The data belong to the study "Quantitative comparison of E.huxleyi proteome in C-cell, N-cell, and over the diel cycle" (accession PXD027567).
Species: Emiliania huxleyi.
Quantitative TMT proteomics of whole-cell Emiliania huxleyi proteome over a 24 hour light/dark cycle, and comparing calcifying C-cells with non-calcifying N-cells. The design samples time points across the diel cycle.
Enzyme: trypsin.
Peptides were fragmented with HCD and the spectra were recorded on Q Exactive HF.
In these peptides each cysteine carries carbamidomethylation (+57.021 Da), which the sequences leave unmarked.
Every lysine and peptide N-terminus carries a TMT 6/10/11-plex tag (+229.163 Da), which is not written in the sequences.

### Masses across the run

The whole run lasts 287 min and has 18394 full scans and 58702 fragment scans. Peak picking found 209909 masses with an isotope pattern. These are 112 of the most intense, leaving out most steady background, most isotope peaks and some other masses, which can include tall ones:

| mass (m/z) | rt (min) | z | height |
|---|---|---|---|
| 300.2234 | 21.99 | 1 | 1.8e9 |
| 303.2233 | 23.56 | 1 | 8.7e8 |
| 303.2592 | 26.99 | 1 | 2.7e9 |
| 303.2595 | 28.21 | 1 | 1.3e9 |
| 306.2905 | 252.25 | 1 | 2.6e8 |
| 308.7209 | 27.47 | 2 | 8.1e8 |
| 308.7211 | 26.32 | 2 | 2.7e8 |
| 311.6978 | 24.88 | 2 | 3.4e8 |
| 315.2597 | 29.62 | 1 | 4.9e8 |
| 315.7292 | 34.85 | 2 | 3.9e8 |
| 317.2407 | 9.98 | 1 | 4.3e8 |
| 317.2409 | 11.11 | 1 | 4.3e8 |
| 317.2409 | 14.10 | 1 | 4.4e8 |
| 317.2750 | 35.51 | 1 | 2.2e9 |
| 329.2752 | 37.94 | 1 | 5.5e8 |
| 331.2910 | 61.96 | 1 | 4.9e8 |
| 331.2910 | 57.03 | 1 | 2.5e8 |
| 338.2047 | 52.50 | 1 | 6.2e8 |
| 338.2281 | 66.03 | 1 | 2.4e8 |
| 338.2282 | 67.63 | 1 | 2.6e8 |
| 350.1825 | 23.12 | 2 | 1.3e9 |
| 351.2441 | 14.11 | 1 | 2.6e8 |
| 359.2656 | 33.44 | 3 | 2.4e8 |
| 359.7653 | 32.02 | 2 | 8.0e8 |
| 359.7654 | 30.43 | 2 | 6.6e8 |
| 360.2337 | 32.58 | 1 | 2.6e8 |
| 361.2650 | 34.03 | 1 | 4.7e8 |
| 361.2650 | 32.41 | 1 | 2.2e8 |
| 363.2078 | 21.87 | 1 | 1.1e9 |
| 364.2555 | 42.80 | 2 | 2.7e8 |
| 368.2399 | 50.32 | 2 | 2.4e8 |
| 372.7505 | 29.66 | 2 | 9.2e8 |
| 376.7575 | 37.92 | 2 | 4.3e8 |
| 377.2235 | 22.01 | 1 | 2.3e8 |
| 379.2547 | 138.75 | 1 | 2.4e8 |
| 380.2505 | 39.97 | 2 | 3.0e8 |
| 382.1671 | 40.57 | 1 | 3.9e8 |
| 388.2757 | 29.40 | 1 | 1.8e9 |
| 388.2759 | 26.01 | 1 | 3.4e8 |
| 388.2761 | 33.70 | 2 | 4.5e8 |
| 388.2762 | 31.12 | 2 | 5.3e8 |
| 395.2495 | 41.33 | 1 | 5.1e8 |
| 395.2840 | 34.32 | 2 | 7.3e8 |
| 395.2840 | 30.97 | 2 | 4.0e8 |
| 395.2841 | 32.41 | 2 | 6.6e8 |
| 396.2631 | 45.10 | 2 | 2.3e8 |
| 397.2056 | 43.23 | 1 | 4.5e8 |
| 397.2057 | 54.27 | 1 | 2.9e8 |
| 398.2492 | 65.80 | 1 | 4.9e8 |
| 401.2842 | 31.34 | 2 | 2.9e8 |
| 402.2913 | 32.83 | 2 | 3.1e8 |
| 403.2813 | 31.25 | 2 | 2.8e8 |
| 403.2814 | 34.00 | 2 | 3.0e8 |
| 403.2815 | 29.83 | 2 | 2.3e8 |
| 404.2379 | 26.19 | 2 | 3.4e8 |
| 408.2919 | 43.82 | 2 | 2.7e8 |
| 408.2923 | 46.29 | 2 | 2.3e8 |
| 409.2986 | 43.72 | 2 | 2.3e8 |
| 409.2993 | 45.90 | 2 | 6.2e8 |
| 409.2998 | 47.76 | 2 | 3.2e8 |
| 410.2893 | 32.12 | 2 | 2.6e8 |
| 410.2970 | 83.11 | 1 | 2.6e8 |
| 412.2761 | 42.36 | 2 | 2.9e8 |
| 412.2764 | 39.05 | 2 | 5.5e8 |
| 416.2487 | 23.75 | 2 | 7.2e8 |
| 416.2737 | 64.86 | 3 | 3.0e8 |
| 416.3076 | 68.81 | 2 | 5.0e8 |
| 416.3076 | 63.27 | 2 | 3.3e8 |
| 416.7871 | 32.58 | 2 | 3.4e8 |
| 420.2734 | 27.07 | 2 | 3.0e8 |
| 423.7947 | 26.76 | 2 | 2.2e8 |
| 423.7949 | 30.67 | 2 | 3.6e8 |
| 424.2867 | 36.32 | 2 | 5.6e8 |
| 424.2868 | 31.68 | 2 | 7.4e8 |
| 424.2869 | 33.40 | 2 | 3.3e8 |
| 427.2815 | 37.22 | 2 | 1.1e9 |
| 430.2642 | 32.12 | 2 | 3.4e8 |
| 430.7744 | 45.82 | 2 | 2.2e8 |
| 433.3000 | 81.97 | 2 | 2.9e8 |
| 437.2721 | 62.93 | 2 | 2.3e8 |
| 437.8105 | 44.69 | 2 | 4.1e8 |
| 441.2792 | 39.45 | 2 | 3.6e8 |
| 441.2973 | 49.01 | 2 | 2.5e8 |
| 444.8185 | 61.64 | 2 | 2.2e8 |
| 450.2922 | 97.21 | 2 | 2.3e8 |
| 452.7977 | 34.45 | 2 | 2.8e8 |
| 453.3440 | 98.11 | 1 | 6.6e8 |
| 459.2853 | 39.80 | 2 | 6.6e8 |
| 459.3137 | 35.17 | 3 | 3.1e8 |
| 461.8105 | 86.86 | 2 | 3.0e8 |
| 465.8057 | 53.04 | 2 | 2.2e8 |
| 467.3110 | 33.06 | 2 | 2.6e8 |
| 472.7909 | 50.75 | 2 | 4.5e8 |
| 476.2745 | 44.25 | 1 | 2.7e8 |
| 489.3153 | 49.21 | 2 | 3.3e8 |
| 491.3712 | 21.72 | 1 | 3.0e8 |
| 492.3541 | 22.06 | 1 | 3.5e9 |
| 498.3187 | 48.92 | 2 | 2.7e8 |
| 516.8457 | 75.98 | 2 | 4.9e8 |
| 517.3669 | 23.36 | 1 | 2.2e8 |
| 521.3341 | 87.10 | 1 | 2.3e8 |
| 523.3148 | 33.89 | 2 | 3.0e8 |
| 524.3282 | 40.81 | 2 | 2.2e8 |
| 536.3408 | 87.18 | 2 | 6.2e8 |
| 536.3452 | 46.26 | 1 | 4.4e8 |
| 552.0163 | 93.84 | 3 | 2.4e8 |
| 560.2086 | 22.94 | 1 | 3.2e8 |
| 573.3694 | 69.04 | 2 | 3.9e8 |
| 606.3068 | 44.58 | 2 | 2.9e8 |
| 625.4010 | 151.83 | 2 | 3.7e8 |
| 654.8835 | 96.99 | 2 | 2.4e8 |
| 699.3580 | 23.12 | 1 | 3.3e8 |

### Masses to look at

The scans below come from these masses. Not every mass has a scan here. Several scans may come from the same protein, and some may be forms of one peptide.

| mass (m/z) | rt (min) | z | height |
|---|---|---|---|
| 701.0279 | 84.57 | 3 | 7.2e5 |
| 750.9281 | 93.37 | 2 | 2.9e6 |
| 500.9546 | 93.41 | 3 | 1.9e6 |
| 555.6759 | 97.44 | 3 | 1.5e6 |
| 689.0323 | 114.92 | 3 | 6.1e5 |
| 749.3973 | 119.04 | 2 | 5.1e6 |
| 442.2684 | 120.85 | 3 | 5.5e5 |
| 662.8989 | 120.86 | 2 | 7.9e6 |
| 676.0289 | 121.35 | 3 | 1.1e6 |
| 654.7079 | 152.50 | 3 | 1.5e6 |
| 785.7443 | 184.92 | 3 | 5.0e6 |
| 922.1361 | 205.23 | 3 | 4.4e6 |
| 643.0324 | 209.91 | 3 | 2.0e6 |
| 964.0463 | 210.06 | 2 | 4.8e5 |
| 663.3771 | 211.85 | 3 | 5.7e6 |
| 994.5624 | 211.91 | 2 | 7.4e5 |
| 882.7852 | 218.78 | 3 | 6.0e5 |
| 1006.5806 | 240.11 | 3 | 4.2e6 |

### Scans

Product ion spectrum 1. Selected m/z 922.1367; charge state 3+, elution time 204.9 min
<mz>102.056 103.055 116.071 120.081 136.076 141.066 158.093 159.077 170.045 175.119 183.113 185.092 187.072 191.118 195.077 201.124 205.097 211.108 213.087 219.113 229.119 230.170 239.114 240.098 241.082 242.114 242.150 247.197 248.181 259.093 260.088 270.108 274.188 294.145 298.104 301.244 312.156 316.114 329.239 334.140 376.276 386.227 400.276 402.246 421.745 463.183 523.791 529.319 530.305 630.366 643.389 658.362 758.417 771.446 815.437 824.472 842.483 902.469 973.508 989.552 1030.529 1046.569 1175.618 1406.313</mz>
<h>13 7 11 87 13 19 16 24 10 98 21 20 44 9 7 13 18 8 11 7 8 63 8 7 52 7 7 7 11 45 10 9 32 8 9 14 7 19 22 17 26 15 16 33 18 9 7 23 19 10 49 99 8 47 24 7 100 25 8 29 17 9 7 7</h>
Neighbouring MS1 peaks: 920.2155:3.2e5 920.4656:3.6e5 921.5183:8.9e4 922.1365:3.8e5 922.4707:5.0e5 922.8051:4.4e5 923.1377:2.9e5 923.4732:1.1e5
Ranking: none found

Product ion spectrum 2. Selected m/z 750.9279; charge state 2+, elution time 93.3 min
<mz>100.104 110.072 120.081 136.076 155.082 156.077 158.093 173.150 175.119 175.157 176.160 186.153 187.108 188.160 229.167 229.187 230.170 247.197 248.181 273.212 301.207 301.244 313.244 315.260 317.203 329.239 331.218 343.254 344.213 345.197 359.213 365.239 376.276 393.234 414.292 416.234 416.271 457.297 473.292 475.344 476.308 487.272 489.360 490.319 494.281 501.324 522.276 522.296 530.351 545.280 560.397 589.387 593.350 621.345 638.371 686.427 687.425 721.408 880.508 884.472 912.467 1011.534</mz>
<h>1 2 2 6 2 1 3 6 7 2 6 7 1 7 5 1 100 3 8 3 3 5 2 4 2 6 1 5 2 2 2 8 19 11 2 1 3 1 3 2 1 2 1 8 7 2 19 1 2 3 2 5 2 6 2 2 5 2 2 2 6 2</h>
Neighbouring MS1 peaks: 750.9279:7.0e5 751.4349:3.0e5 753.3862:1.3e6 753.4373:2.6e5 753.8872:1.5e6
Ranking:
1. YEVQYVNK [0.99]
From: Uncharacterized protein (EHUX00137_LOCUS21140, R1CBX8)
Ions assigned: 136.076 (immonium Y); 230.170 (whole tag); 365.239 (a1); 376.276 (y1); 393.234 (b1); 473.292 (y2-NH3); 490.319 (y2); 494.281 (a2); 522.276 (b2); 589.387 (y3); 593.350 (a3); 621.345 (b3); 880.508 (y5); 884.472 (a5); 912.467 (b5); 1011.534 (b6)

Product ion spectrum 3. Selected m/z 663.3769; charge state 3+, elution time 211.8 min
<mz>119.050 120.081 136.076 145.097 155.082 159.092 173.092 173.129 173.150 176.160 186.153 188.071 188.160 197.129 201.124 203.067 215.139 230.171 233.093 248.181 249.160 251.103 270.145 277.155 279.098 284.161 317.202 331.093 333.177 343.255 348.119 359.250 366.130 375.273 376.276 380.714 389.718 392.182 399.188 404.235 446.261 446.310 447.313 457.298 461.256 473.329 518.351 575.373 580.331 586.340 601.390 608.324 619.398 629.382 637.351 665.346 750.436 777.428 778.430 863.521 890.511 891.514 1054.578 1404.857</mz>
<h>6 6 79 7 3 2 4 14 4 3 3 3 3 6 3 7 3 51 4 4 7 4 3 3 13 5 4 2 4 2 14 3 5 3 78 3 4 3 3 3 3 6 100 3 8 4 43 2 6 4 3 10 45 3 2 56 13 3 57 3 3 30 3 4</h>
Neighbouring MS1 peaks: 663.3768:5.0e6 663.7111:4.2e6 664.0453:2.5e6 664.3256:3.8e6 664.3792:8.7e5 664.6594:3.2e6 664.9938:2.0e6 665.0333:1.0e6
Ranking:
1. SSGFGLIYDSLTAAK [0.99]
From: 40S ribosomal protein S24 (EHUX00137_LOCUS2934, A0A7S3RIM0)
Ions assigned: 120.081 (immonium F); 136.076 (immonium Y); 145.097 (int TA-CO); 155.082 (int TA-H2O); 173.092 (int TA); 173.129 (int SL-CO); 197.129 (int LT-H2O); 201.124 (int SL); 203.067 (int DS); 215.139 (int LT); 230.171 (whole tag); 249.160 (int IY-CO); 251.103 (int YD-CO); 277.155 (int IY); 279.098 (int YD); 317.202 (b1); 348.119 (int YDS-H2O); 359.250 (y1-NH3); 366.130 (int YDS); 376.276 (y1); 392.182 (int IYD); 404.235 (b2); 447.313 (y2); 461.256 (b3); 518.351 (y3); 580.331 (a4); 601.390 (y4-H2O); 608.324 (b4); 619.398 (y4); 637.351 (a5); 665.346 (b5); 750.436 (a6); 778.430 (b6); 863.521 (a7); 891.514 (b7); 1054.578 (b8)

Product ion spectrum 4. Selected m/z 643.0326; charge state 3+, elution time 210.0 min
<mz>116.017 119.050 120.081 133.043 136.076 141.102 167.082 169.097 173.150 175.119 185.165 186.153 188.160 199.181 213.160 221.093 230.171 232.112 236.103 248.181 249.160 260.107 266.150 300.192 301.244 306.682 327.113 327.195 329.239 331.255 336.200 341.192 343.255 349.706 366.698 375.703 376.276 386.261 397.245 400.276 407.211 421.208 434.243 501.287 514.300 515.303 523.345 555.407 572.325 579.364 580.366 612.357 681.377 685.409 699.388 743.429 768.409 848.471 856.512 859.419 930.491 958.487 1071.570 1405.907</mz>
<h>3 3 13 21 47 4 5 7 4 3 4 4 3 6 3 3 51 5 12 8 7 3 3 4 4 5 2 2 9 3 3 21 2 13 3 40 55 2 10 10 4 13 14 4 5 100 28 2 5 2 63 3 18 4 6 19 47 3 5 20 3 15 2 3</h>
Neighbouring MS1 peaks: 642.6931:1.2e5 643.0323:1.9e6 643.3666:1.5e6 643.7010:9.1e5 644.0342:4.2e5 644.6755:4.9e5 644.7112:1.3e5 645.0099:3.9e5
Ranking:
1. VADPSCVLLYGFK [0.99]
From: 40S ribosomal protein S24 (EHUX00137_LOCUS2934, A0A7S3RIM0)
Ions assigned: 120.081 (immonium F); 133.043 (immonium C(cam)); 136.076 (immonium Y); 185.165 (int VL-CO); 213.160 (int VL); 221.093 (int YG); 230.171 (whole tag); 232.112 (int CV-CO); 260.107 (int CV); 301.244 (a1); 329.239 (b1); 376.276 (y1); 400.276 (b2); 515.303 (b3); 523.345 (y2); 580.366 (y3); 612.357 (b4); 681.377 (b5-H2O); 699.388 (b5); 743.429 (y4); 856.512 (y5); 859.419 (b6); 930.491 (a7); 958.487 (b7); 1071.570 (b8)

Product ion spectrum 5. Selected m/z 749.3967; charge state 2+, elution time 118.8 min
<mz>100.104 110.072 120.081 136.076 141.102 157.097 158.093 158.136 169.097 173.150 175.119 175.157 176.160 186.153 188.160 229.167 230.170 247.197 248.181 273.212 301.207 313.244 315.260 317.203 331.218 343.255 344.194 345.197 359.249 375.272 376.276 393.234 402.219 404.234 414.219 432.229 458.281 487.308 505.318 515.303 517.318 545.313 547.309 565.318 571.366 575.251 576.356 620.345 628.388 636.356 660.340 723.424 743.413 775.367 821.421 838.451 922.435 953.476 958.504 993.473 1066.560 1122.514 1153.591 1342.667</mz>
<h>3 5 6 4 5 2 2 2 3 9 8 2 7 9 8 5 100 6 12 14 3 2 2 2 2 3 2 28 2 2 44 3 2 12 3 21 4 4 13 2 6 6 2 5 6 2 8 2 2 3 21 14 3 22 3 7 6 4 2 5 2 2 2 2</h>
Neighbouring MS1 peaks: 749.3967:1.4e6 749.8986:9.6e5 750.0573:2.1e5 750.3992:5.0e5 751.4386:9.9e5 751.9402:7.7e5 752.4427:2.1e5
Ranking:
1. DSIDDFAEK [0.99]
From: Uncharacterized protein (EHUX00137_LOCUS21140, R1CBX8)
Ions assigned: 120.081 (immonium F); 230.170 (whole tag); 317.203 (a1); 345.197 (b1); 359.249 (y1-NH3); 376.276 (y1); 404.234 (a2); 414.219 (b2-H2O); 432.229 (b2); 487.308 (y2-H2O); 505.318 (y2); 517.318 (a3); 545.313 (b3); 576.356 (y3); 660.340 (b4); 723.424 (y4); 775.367 (b5); 821.421 (y5-NH3); 838.451 (y5); 922.435 (b6); 953.476 (y6); 993.473 (b7); 1066.560 (y7); 1122.514 (b8); 1153.591 (y8)

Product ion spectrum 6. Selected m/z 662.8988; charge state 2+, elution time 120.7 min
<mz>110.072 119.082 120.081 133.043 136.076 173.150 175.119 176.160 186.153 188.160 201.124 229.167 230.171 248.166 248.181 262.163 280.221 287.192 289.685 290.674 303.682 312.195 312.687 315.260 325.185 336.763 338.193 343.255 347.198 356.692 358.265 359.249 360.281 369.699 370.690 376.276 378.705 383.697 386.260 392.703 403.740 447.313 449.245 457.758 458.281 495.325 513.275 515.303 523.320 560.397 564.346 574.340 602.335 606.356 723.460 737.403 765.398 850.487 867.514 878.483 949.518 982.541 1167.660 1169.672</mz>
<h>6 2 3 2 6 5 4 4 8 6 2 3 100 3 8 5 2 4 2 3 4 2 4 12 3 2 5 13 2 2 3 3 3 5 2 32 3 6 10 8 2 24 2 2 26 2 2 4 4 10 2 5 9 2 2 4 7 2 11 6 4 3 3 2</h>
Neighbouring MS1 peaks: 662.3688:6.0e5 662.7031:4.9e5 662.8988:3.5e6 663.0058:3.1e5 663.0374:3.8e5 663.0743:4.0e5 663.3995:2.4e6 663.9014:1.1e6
Ranking:
1. LDGSYLAK [0.99]
From: RRM domain-containing protein (EHUX00137_LOCUS45302, A0A7S3X4I7)
Ions assigned: 136.076 (immonium Y); 230.171 (whole tag); 315.260 (a1); 343.255 (b1); 358.265 (y1-H2O); 359.249 (y1-NH3); 376.276 (y1); 447.313 (y2); 458.281 (b2); 515.303 (b3); 560.397 (y3); 574.340 (a4); 602.335 (b4); 723.460 (y4); 737.403 (a5); 765.398 (b5); 850.487 (y6-NH3); 867.514 (y6); 878.483 (b6); 949.518 (b7); 982.541 (y7)

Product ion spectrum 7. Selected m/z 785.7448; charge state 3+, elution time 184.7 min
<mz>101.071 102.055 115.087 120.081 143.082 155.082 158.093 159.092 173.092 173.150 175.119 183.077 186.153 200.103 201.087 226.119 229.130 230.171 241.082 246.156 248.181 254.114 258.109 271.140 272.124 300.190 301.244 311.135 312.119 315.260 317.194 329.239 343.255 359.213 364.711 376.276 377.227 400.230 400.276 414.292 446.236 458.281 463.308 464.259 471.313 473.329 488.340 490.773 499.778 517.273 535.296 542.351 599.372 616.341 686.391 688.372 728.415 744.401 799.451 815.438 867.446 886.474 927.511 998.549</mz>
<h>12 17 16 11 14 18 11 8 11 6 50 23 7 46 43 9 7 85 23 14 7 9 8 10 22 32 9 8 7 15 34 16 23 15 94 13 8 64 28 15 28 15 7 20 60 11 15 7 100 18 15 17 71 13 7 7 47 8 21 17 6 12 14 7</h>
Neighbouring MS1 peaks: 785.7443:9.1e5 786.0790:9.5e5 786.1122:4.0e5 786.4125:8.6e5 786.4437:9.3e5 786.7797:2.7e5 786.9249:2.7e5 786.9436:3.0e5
Ranking:
1. VAAQEAQAAAEAEAAQVAEAAR [0.99]
From: Uncharacterized protein (EHUX00137_LOCUS21140, R1CBX8)
Ions assigned: 101.071 (immonium Q); 102.055 (immonium E); 158.093 (y1-NH3); 175.119 (y1); 229.130 (y2-NH3); 230.171 (whole tag); 246.156 (y2); 254.114 (int AAE-H2O); 271.140 (int AAQ); 272.124 (int AAE); 301.244 (a1); 317.194 (y3); 329.239 (b1); 400.276 (b2); 446.236 (y4); 471.313 (b3); 517.273 (y5); 599.372 (b4); 616.341 (y6); 728.415 (b5); 744.401 (y7); 799.451 (b6); 815.438 (y8); 886.474 (y9); 927.511 (b7); 998.549 (b8)

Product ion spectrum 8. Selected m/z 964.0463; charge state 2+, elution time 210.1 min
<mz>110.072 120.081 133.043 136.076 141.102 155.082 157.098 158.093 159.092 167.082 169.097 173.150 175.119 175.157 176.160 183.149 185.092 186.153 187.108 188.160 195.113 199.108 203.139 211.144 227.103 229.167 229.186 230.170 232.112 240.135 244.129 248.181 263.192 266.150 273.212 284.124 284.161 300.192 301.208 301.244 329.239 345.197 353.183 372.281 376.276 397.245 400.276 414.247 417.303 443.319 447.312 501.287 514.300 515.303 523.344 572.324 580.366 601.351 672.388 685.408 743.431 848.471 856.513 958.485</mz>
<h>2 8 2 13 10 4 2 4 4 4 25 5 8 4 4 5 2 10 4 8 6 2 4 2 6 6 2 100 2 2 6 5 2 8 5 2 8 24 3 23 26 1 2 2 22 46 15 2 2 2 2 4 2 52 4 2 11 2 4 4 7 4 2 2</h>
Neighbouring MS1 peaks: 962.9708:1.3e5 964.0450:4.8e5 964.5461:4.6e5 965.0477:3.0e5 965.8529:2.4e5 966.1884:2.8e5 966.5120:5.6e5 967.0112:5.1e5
Same neutral mass as scan 4, at another charge and at about the same time. The peaks in common include that scan's b2, b3, b7, y1, y2, y3, y4 and y5.
Ranking:
1. VADPSCVLLYGFK [0.99]
From: 40S ribosomal protein S24 (EHUX00137_LOCUS2934, A0A7S3RIM0)
Ions assigned: 120.081 (immonium F); 133.043 (immonium C(cam)); 136.076 (immonium Y); 230.170 (whole tag); 284.124 (int ADP); 301.244 (a1); 329.239 (b1); 372.281 (a2); 376.276 (y1); 400.276 (b2); 515.303 (b3); 523.344 (y2); 580.366 (y3); 743.431 (y4); 856.513 (y5); 958.485 (b7)

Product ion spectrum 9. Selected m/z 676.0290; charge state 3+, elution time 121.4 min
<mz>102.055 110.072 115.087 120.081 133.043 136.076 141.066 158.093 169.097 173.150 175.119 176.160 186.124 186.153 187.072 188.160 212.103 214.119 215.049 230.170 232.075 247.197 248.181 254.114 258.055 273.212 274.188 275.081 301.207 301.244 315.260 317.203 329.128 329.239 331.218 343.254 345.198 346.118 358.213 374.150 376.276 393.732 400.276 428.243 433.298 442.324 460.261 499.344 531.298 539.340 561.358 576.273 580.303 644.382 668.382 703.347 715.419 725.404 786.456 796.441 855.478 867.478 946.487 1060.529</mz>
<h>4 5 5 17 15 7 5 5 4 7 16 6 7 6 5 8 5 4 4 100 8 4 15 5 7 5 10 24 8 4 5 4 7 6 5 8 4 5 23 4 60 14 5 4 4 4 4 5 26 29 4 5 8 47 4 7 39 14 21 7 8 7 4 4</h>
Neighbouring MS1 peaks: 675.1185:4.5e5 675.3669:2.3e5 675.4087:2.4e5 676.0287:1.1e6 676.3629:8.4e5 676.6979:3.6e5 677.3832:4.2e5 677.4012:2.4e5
Ranking:
1. ETALAACNVAAGEYK [0.95]
From: Ubiquitin-like domain-containing protein (EMIHUDRAFT_448189, R1BX24)
Ions assigned: 102.055 (immonium E); 133.043 (immonium C(cam)); 136.076 (immonium Y); 230.170 (whole tag); 331.218 (a1); 346.118 (int ACN); 374.150 (int CNV); 376.276 (y1); 460.261 (b2); 531.298 (b3); 539.340 (y2); 644.382 (b4); 668.382 (y3); 715.419 (b5); 725.404 (y4); 786.456 (b6); 796.441 (y5); 867.478 (y6); 946.487 (b7); 1060.529 (b8)

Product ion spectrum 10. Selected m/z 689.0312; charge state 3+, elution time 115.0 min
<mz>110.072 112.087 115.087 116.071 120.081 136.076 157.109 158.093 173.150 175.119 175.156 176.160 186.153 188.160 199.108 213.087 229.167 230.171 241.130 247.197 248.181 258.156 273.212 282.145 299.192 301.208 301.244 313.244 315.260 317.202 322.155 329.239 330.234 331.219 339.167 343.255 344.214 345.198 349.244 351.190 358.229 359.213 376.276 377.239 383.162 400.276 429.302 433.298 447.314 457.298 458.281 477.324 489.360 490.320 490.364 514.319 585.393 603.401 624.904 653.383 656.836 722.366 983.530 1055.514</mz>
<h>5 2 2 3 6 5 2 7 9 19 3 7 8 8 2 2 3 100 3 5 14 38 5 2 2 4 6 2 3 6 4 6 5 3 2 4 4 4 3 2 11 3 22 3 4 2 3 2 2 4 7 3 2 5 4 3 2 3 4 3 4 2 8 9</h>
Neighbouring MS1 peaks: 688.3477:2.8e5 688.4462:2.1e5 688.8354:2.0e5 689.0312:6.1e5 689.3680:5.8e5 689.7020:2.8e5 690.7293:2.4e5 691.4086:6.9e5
Ranking: unassigned

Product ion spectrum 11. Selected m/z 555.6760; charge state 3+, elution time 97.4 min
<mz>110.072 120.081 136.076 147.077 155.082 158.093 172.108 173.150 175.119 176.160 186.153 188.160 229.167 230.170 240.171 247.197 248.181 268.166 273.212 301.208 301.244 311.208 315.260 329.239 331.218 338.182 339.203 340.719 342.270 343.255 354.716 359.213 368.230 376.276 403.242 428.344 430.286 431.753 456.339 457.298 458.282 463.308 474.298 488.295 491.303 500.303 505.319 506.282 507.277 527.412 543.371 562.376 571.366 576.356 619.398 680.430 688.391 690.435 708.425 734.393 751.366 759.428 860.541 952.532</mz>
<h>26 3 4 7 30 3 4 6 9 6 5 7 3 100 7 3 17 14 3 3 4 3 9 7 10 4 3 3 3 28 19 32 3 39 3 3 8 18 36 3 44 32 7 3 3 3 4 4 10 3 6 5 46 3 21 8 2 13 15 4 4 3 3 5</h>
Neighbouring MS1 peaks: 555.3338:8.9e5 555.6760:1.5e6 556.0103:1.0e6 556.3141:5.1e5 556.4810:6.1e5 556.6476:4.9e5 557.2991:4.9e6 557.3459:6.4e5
Ranking:
1. EVIHPGLAGVSK [0.99]
From: 40S ribosomal protein S24 (EHUX00137_LOCUS2934, A0A7S3RIM0)
Ions assigned: 110.072 (immonium H); 155.082 (int PG); 230.170 (whole tag); 268.166 (int PGL); 331.218 (a1); 339.203 (int PGLA); 354.716 (b4 2+); 359.213 (b1); 376.276 (y1); 403.242 (b5 2+); 430.286 (a2); 431.753 (b6 2+); 458.282 (b2); 463.308 (y2); 488.295 (b7 2+); 543.371 (a3); 562.376 (y3); 571.366 (b3); 619.398 (y4); 680.430 (a4); 690.435 (y5); 708.425 (b4); 860.541 (y7)

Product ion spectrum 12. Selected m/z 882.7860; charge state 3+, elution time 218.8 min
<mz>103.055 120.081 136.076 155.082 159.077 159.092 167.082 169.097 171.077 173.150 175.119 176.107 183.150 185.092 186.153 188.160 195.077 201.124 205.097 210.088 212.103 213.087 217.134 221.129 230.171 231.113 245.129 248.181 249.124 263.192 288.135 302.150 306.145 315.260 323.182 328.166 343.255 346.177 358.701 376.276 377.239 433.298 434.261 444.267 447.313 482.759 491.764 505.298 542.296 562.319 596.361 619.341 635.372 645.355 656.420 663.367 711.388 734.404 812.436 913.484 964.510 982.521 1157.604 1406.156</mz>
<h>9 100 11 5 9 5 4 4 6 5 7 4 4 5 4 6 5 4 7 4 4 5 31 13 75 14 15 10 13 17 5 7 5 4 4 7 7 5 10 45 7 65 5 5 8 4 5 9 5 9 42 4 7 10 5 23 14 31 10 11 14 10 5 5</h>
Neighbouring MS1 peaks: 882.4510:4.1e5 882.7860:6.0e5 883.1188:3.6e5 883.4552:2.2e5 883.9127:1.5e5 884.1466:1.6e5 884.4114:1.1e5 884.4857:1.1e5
Ranking:
1. FGAGTAFTFGTSNPFTTDYGK picked at isotope +1 [0.99]
From: Ubiquitin-like domain-containing protein (EMIHUDRAFT_448189, R1BX24)
Ions assigned: 120.081 (immonium F); 136.076 (immonium Y); 159.077 (int GT); 205.097 (int FG); 212.103 (int NP); 217.134 (int PF-CO); 221.129 (int FT-CO); 230.171 (whole tag); 231.113 (int FT-H2O); 245.129 (int PF); 249.124 (int FT); 288.135 (int TFG-H2O); 306.145 (int TFG); 328.166 (int PFT-H2O); 346.177 (int PFT); 376.276 (y1); 377.239 (b1); 433.298 (y2); 434.261 (b2); 505.298 (b3); 562.319 (b4); 596.361 (y3); 635.372 (a5); 645.355 (b5-H2O); 663.367 (b5); 711.388 (y4); 734.404 (b6); 812.436 (y5); 913.484 (y6); 964.510 (b8-H2O); 982.521 (b8); 1157.604 (y8)

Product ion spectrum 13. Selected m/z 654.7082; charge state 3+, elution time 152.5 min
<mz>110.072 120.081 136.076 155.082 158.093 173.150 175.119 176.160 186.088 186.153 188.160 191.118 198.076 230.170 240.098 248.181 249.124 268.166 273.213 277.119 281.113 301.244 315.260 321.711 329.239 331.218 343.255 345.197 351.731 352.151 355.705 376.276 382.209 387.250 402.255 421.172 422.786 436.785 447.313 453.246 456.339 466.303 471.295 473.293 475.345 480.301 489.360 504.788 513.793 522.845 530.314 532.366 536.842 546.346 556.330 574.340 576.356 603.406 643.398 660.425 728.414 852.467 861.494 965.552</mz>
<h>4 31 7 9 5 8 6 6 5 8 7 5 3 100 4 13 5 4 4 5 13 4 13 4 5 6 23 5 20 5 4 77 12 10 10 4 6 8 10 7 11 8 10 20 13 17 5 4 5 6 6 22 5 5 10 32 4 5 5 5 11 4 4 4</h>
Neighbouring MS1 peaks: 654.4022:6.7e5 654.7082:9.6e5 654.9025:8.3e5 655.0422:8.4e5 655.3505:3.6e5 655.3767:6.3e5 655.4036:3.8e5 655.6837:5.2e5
Ranking:
1. TAATPGLNAFEQGVK [0.99]
From: Ubiquitin-like domain-containing protein (EMIHUDRAFT_448189, R1BX24)
Ions assigned: 120.081 (immonium F); 230.170 (whole tag); 268.166 (int PGL); 331.218 (b1); 376.276 (y1); 382.209 (int PGLN); 402.255 (b2); 453.246 (int PGLNA); 473.293 (b3); 475.345 (y2); 532.366 (y3); 546.346 (a4); 556.330 (b4-H2O); 574.340 (b4); 643.398 (y4-NH3); 660.425 (y4); 728.414 (b6)

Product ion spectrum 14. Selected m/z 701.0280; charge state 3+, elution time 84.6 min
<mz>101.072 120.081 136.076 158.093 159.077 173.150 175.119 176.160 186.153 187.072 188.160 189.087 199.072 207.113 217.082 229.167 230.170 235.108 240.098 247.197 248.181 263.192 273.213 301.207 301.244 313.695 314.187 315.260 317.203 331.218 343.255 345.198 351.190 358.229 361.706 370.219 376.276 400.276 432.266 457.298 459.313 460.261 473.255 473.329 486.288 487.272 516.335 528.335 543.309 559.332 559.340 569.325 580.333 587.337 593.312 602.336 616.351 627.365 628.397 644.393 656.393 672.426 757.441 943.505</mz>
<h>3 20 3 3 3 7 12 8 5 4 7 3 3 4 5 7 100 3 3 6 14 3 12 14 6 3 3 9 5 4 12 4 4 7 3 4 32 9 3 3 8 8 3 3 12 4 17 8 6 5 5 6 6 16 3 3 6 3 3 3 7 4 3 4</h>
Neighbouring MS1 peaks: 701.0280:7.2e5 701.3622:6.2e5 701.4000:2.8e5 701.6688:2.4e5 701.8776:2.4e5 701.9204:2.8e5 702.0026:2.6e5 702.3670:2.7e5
Ranking:
1. LGQQTGESFSEQGM(+15.99)K [0.99]
From: Ubiquitin-like domain-containing protein (EMIHUDRAFT_448189, R1BX24)
Ions assigned: 101.072 (immonium Q); 120.081 (immonium F); 230.170 (whole tag); 315.260 (a1); 343.255 (b1); 376.276 (y1); 400.276 (b2); 459.313 (y2-CH4SO); 516.335 (y3-CH4SO); 528.335 (b3); 580.333 (y3); 628.397 (a4); 644.393 (y4-CH4SO); 656.393 (b4); 757.441 (b5); 943.505 (b7)

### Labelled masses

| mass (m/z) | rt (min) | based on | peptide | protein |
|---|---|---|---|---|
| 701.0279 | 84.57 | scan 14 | LGQQTGESFSEQGM(+15.99)K | Ubiquitin-like domain-containing protein (R1BX24) |
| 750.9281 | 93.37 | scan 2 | YEVQYVNK | Uncharacterized protein (R1CBX8) |
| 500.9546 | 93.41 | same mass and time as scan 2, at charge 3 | YEVQYVNK | Uncharacterized protein (R1CBX8) |
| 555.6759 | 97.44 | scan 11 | EVIHPGLAGVSK | 40S ribosomal protein S24 (A0A7S3RIM0) |
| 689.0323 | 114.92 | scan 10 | unknown | - |
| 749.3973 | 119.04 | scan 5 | DSIDDFAEK | Uncharacterized protein (R1CBX8) |
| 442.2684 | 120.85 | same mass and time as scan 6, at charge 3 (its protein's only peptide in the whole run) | LDGSYLAK | RRM domain-containing protein (A0A7S3X4I7) (rests on one peptide) |
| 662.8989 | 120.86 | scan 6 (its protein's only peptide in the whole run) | LDGSYLAK | RRM domain-containing protein (A0A7S3X4I7) (rests on one peptide) |
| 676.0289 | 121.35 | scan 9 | ETALAACNVAAGEYK | Ubiquitin-like domain-containing protein (R1BX24) |
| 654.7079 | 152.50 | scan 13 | TAATPGLNAFEQGVK | Ubiquitin-like domain-containing protein (R1BX24) |
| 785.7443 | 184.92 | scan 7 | VAAQEAQAAAEAEAAQVAEAAR | Uncharacterized protein (R1CBX8) |
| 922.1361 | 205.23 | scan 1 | unknown | - |
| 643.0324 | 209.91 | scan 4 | VADPSCVLLYGFK | 40S ribosomal protein S24 (A0A7S3RIM0) |
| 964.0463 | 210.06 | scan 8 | VADPSCVLLYGFK | 40S ribosomal protein S24 (A0A7S3RIM0) |
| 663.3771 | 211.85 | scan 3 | SSGFGLIYDSLTAAK | 40S ribosomal protein S24 (A0A7S3RIM0) |
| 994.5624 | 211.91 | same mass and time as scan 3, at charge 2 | SSGFGLIYDSLTAAK | 40S ribosomal protein S24 (A0A7S3RIM0) |
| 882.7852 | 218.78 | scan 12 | FGAGTAFTFGTSNPFTTDYGK picked at isotope +1 | Ubiquitin-like domain-containing protein (R1BX24) |
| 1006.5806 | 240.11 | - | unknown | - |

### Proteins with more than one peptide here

- Scans 2, 5 and 7: 3 peptides of Uncharacterized protein (EHUX00137_LOCUS21140, R1CBX8). These scans cover residues 38-46, 65-86 and 133-140 of its 162 residues.
- Scans 3, 4, 8 and 11: 3 peptides of 40S ribosomal protein S24 (EHUX00137_LOCUS2934, A0A7S3RIM0). These scans cover residues 27-38, 51-63 and 71-85 of its 174 residues.
- Scans 9, 12, 13 and 14: 4 peptides of Ubiquitin-like domain-containing protein (EMIHUDRAFT_448189, R1BX24). These scans cover residues 31-45, 103-138 and 154-168 of its 589 residues.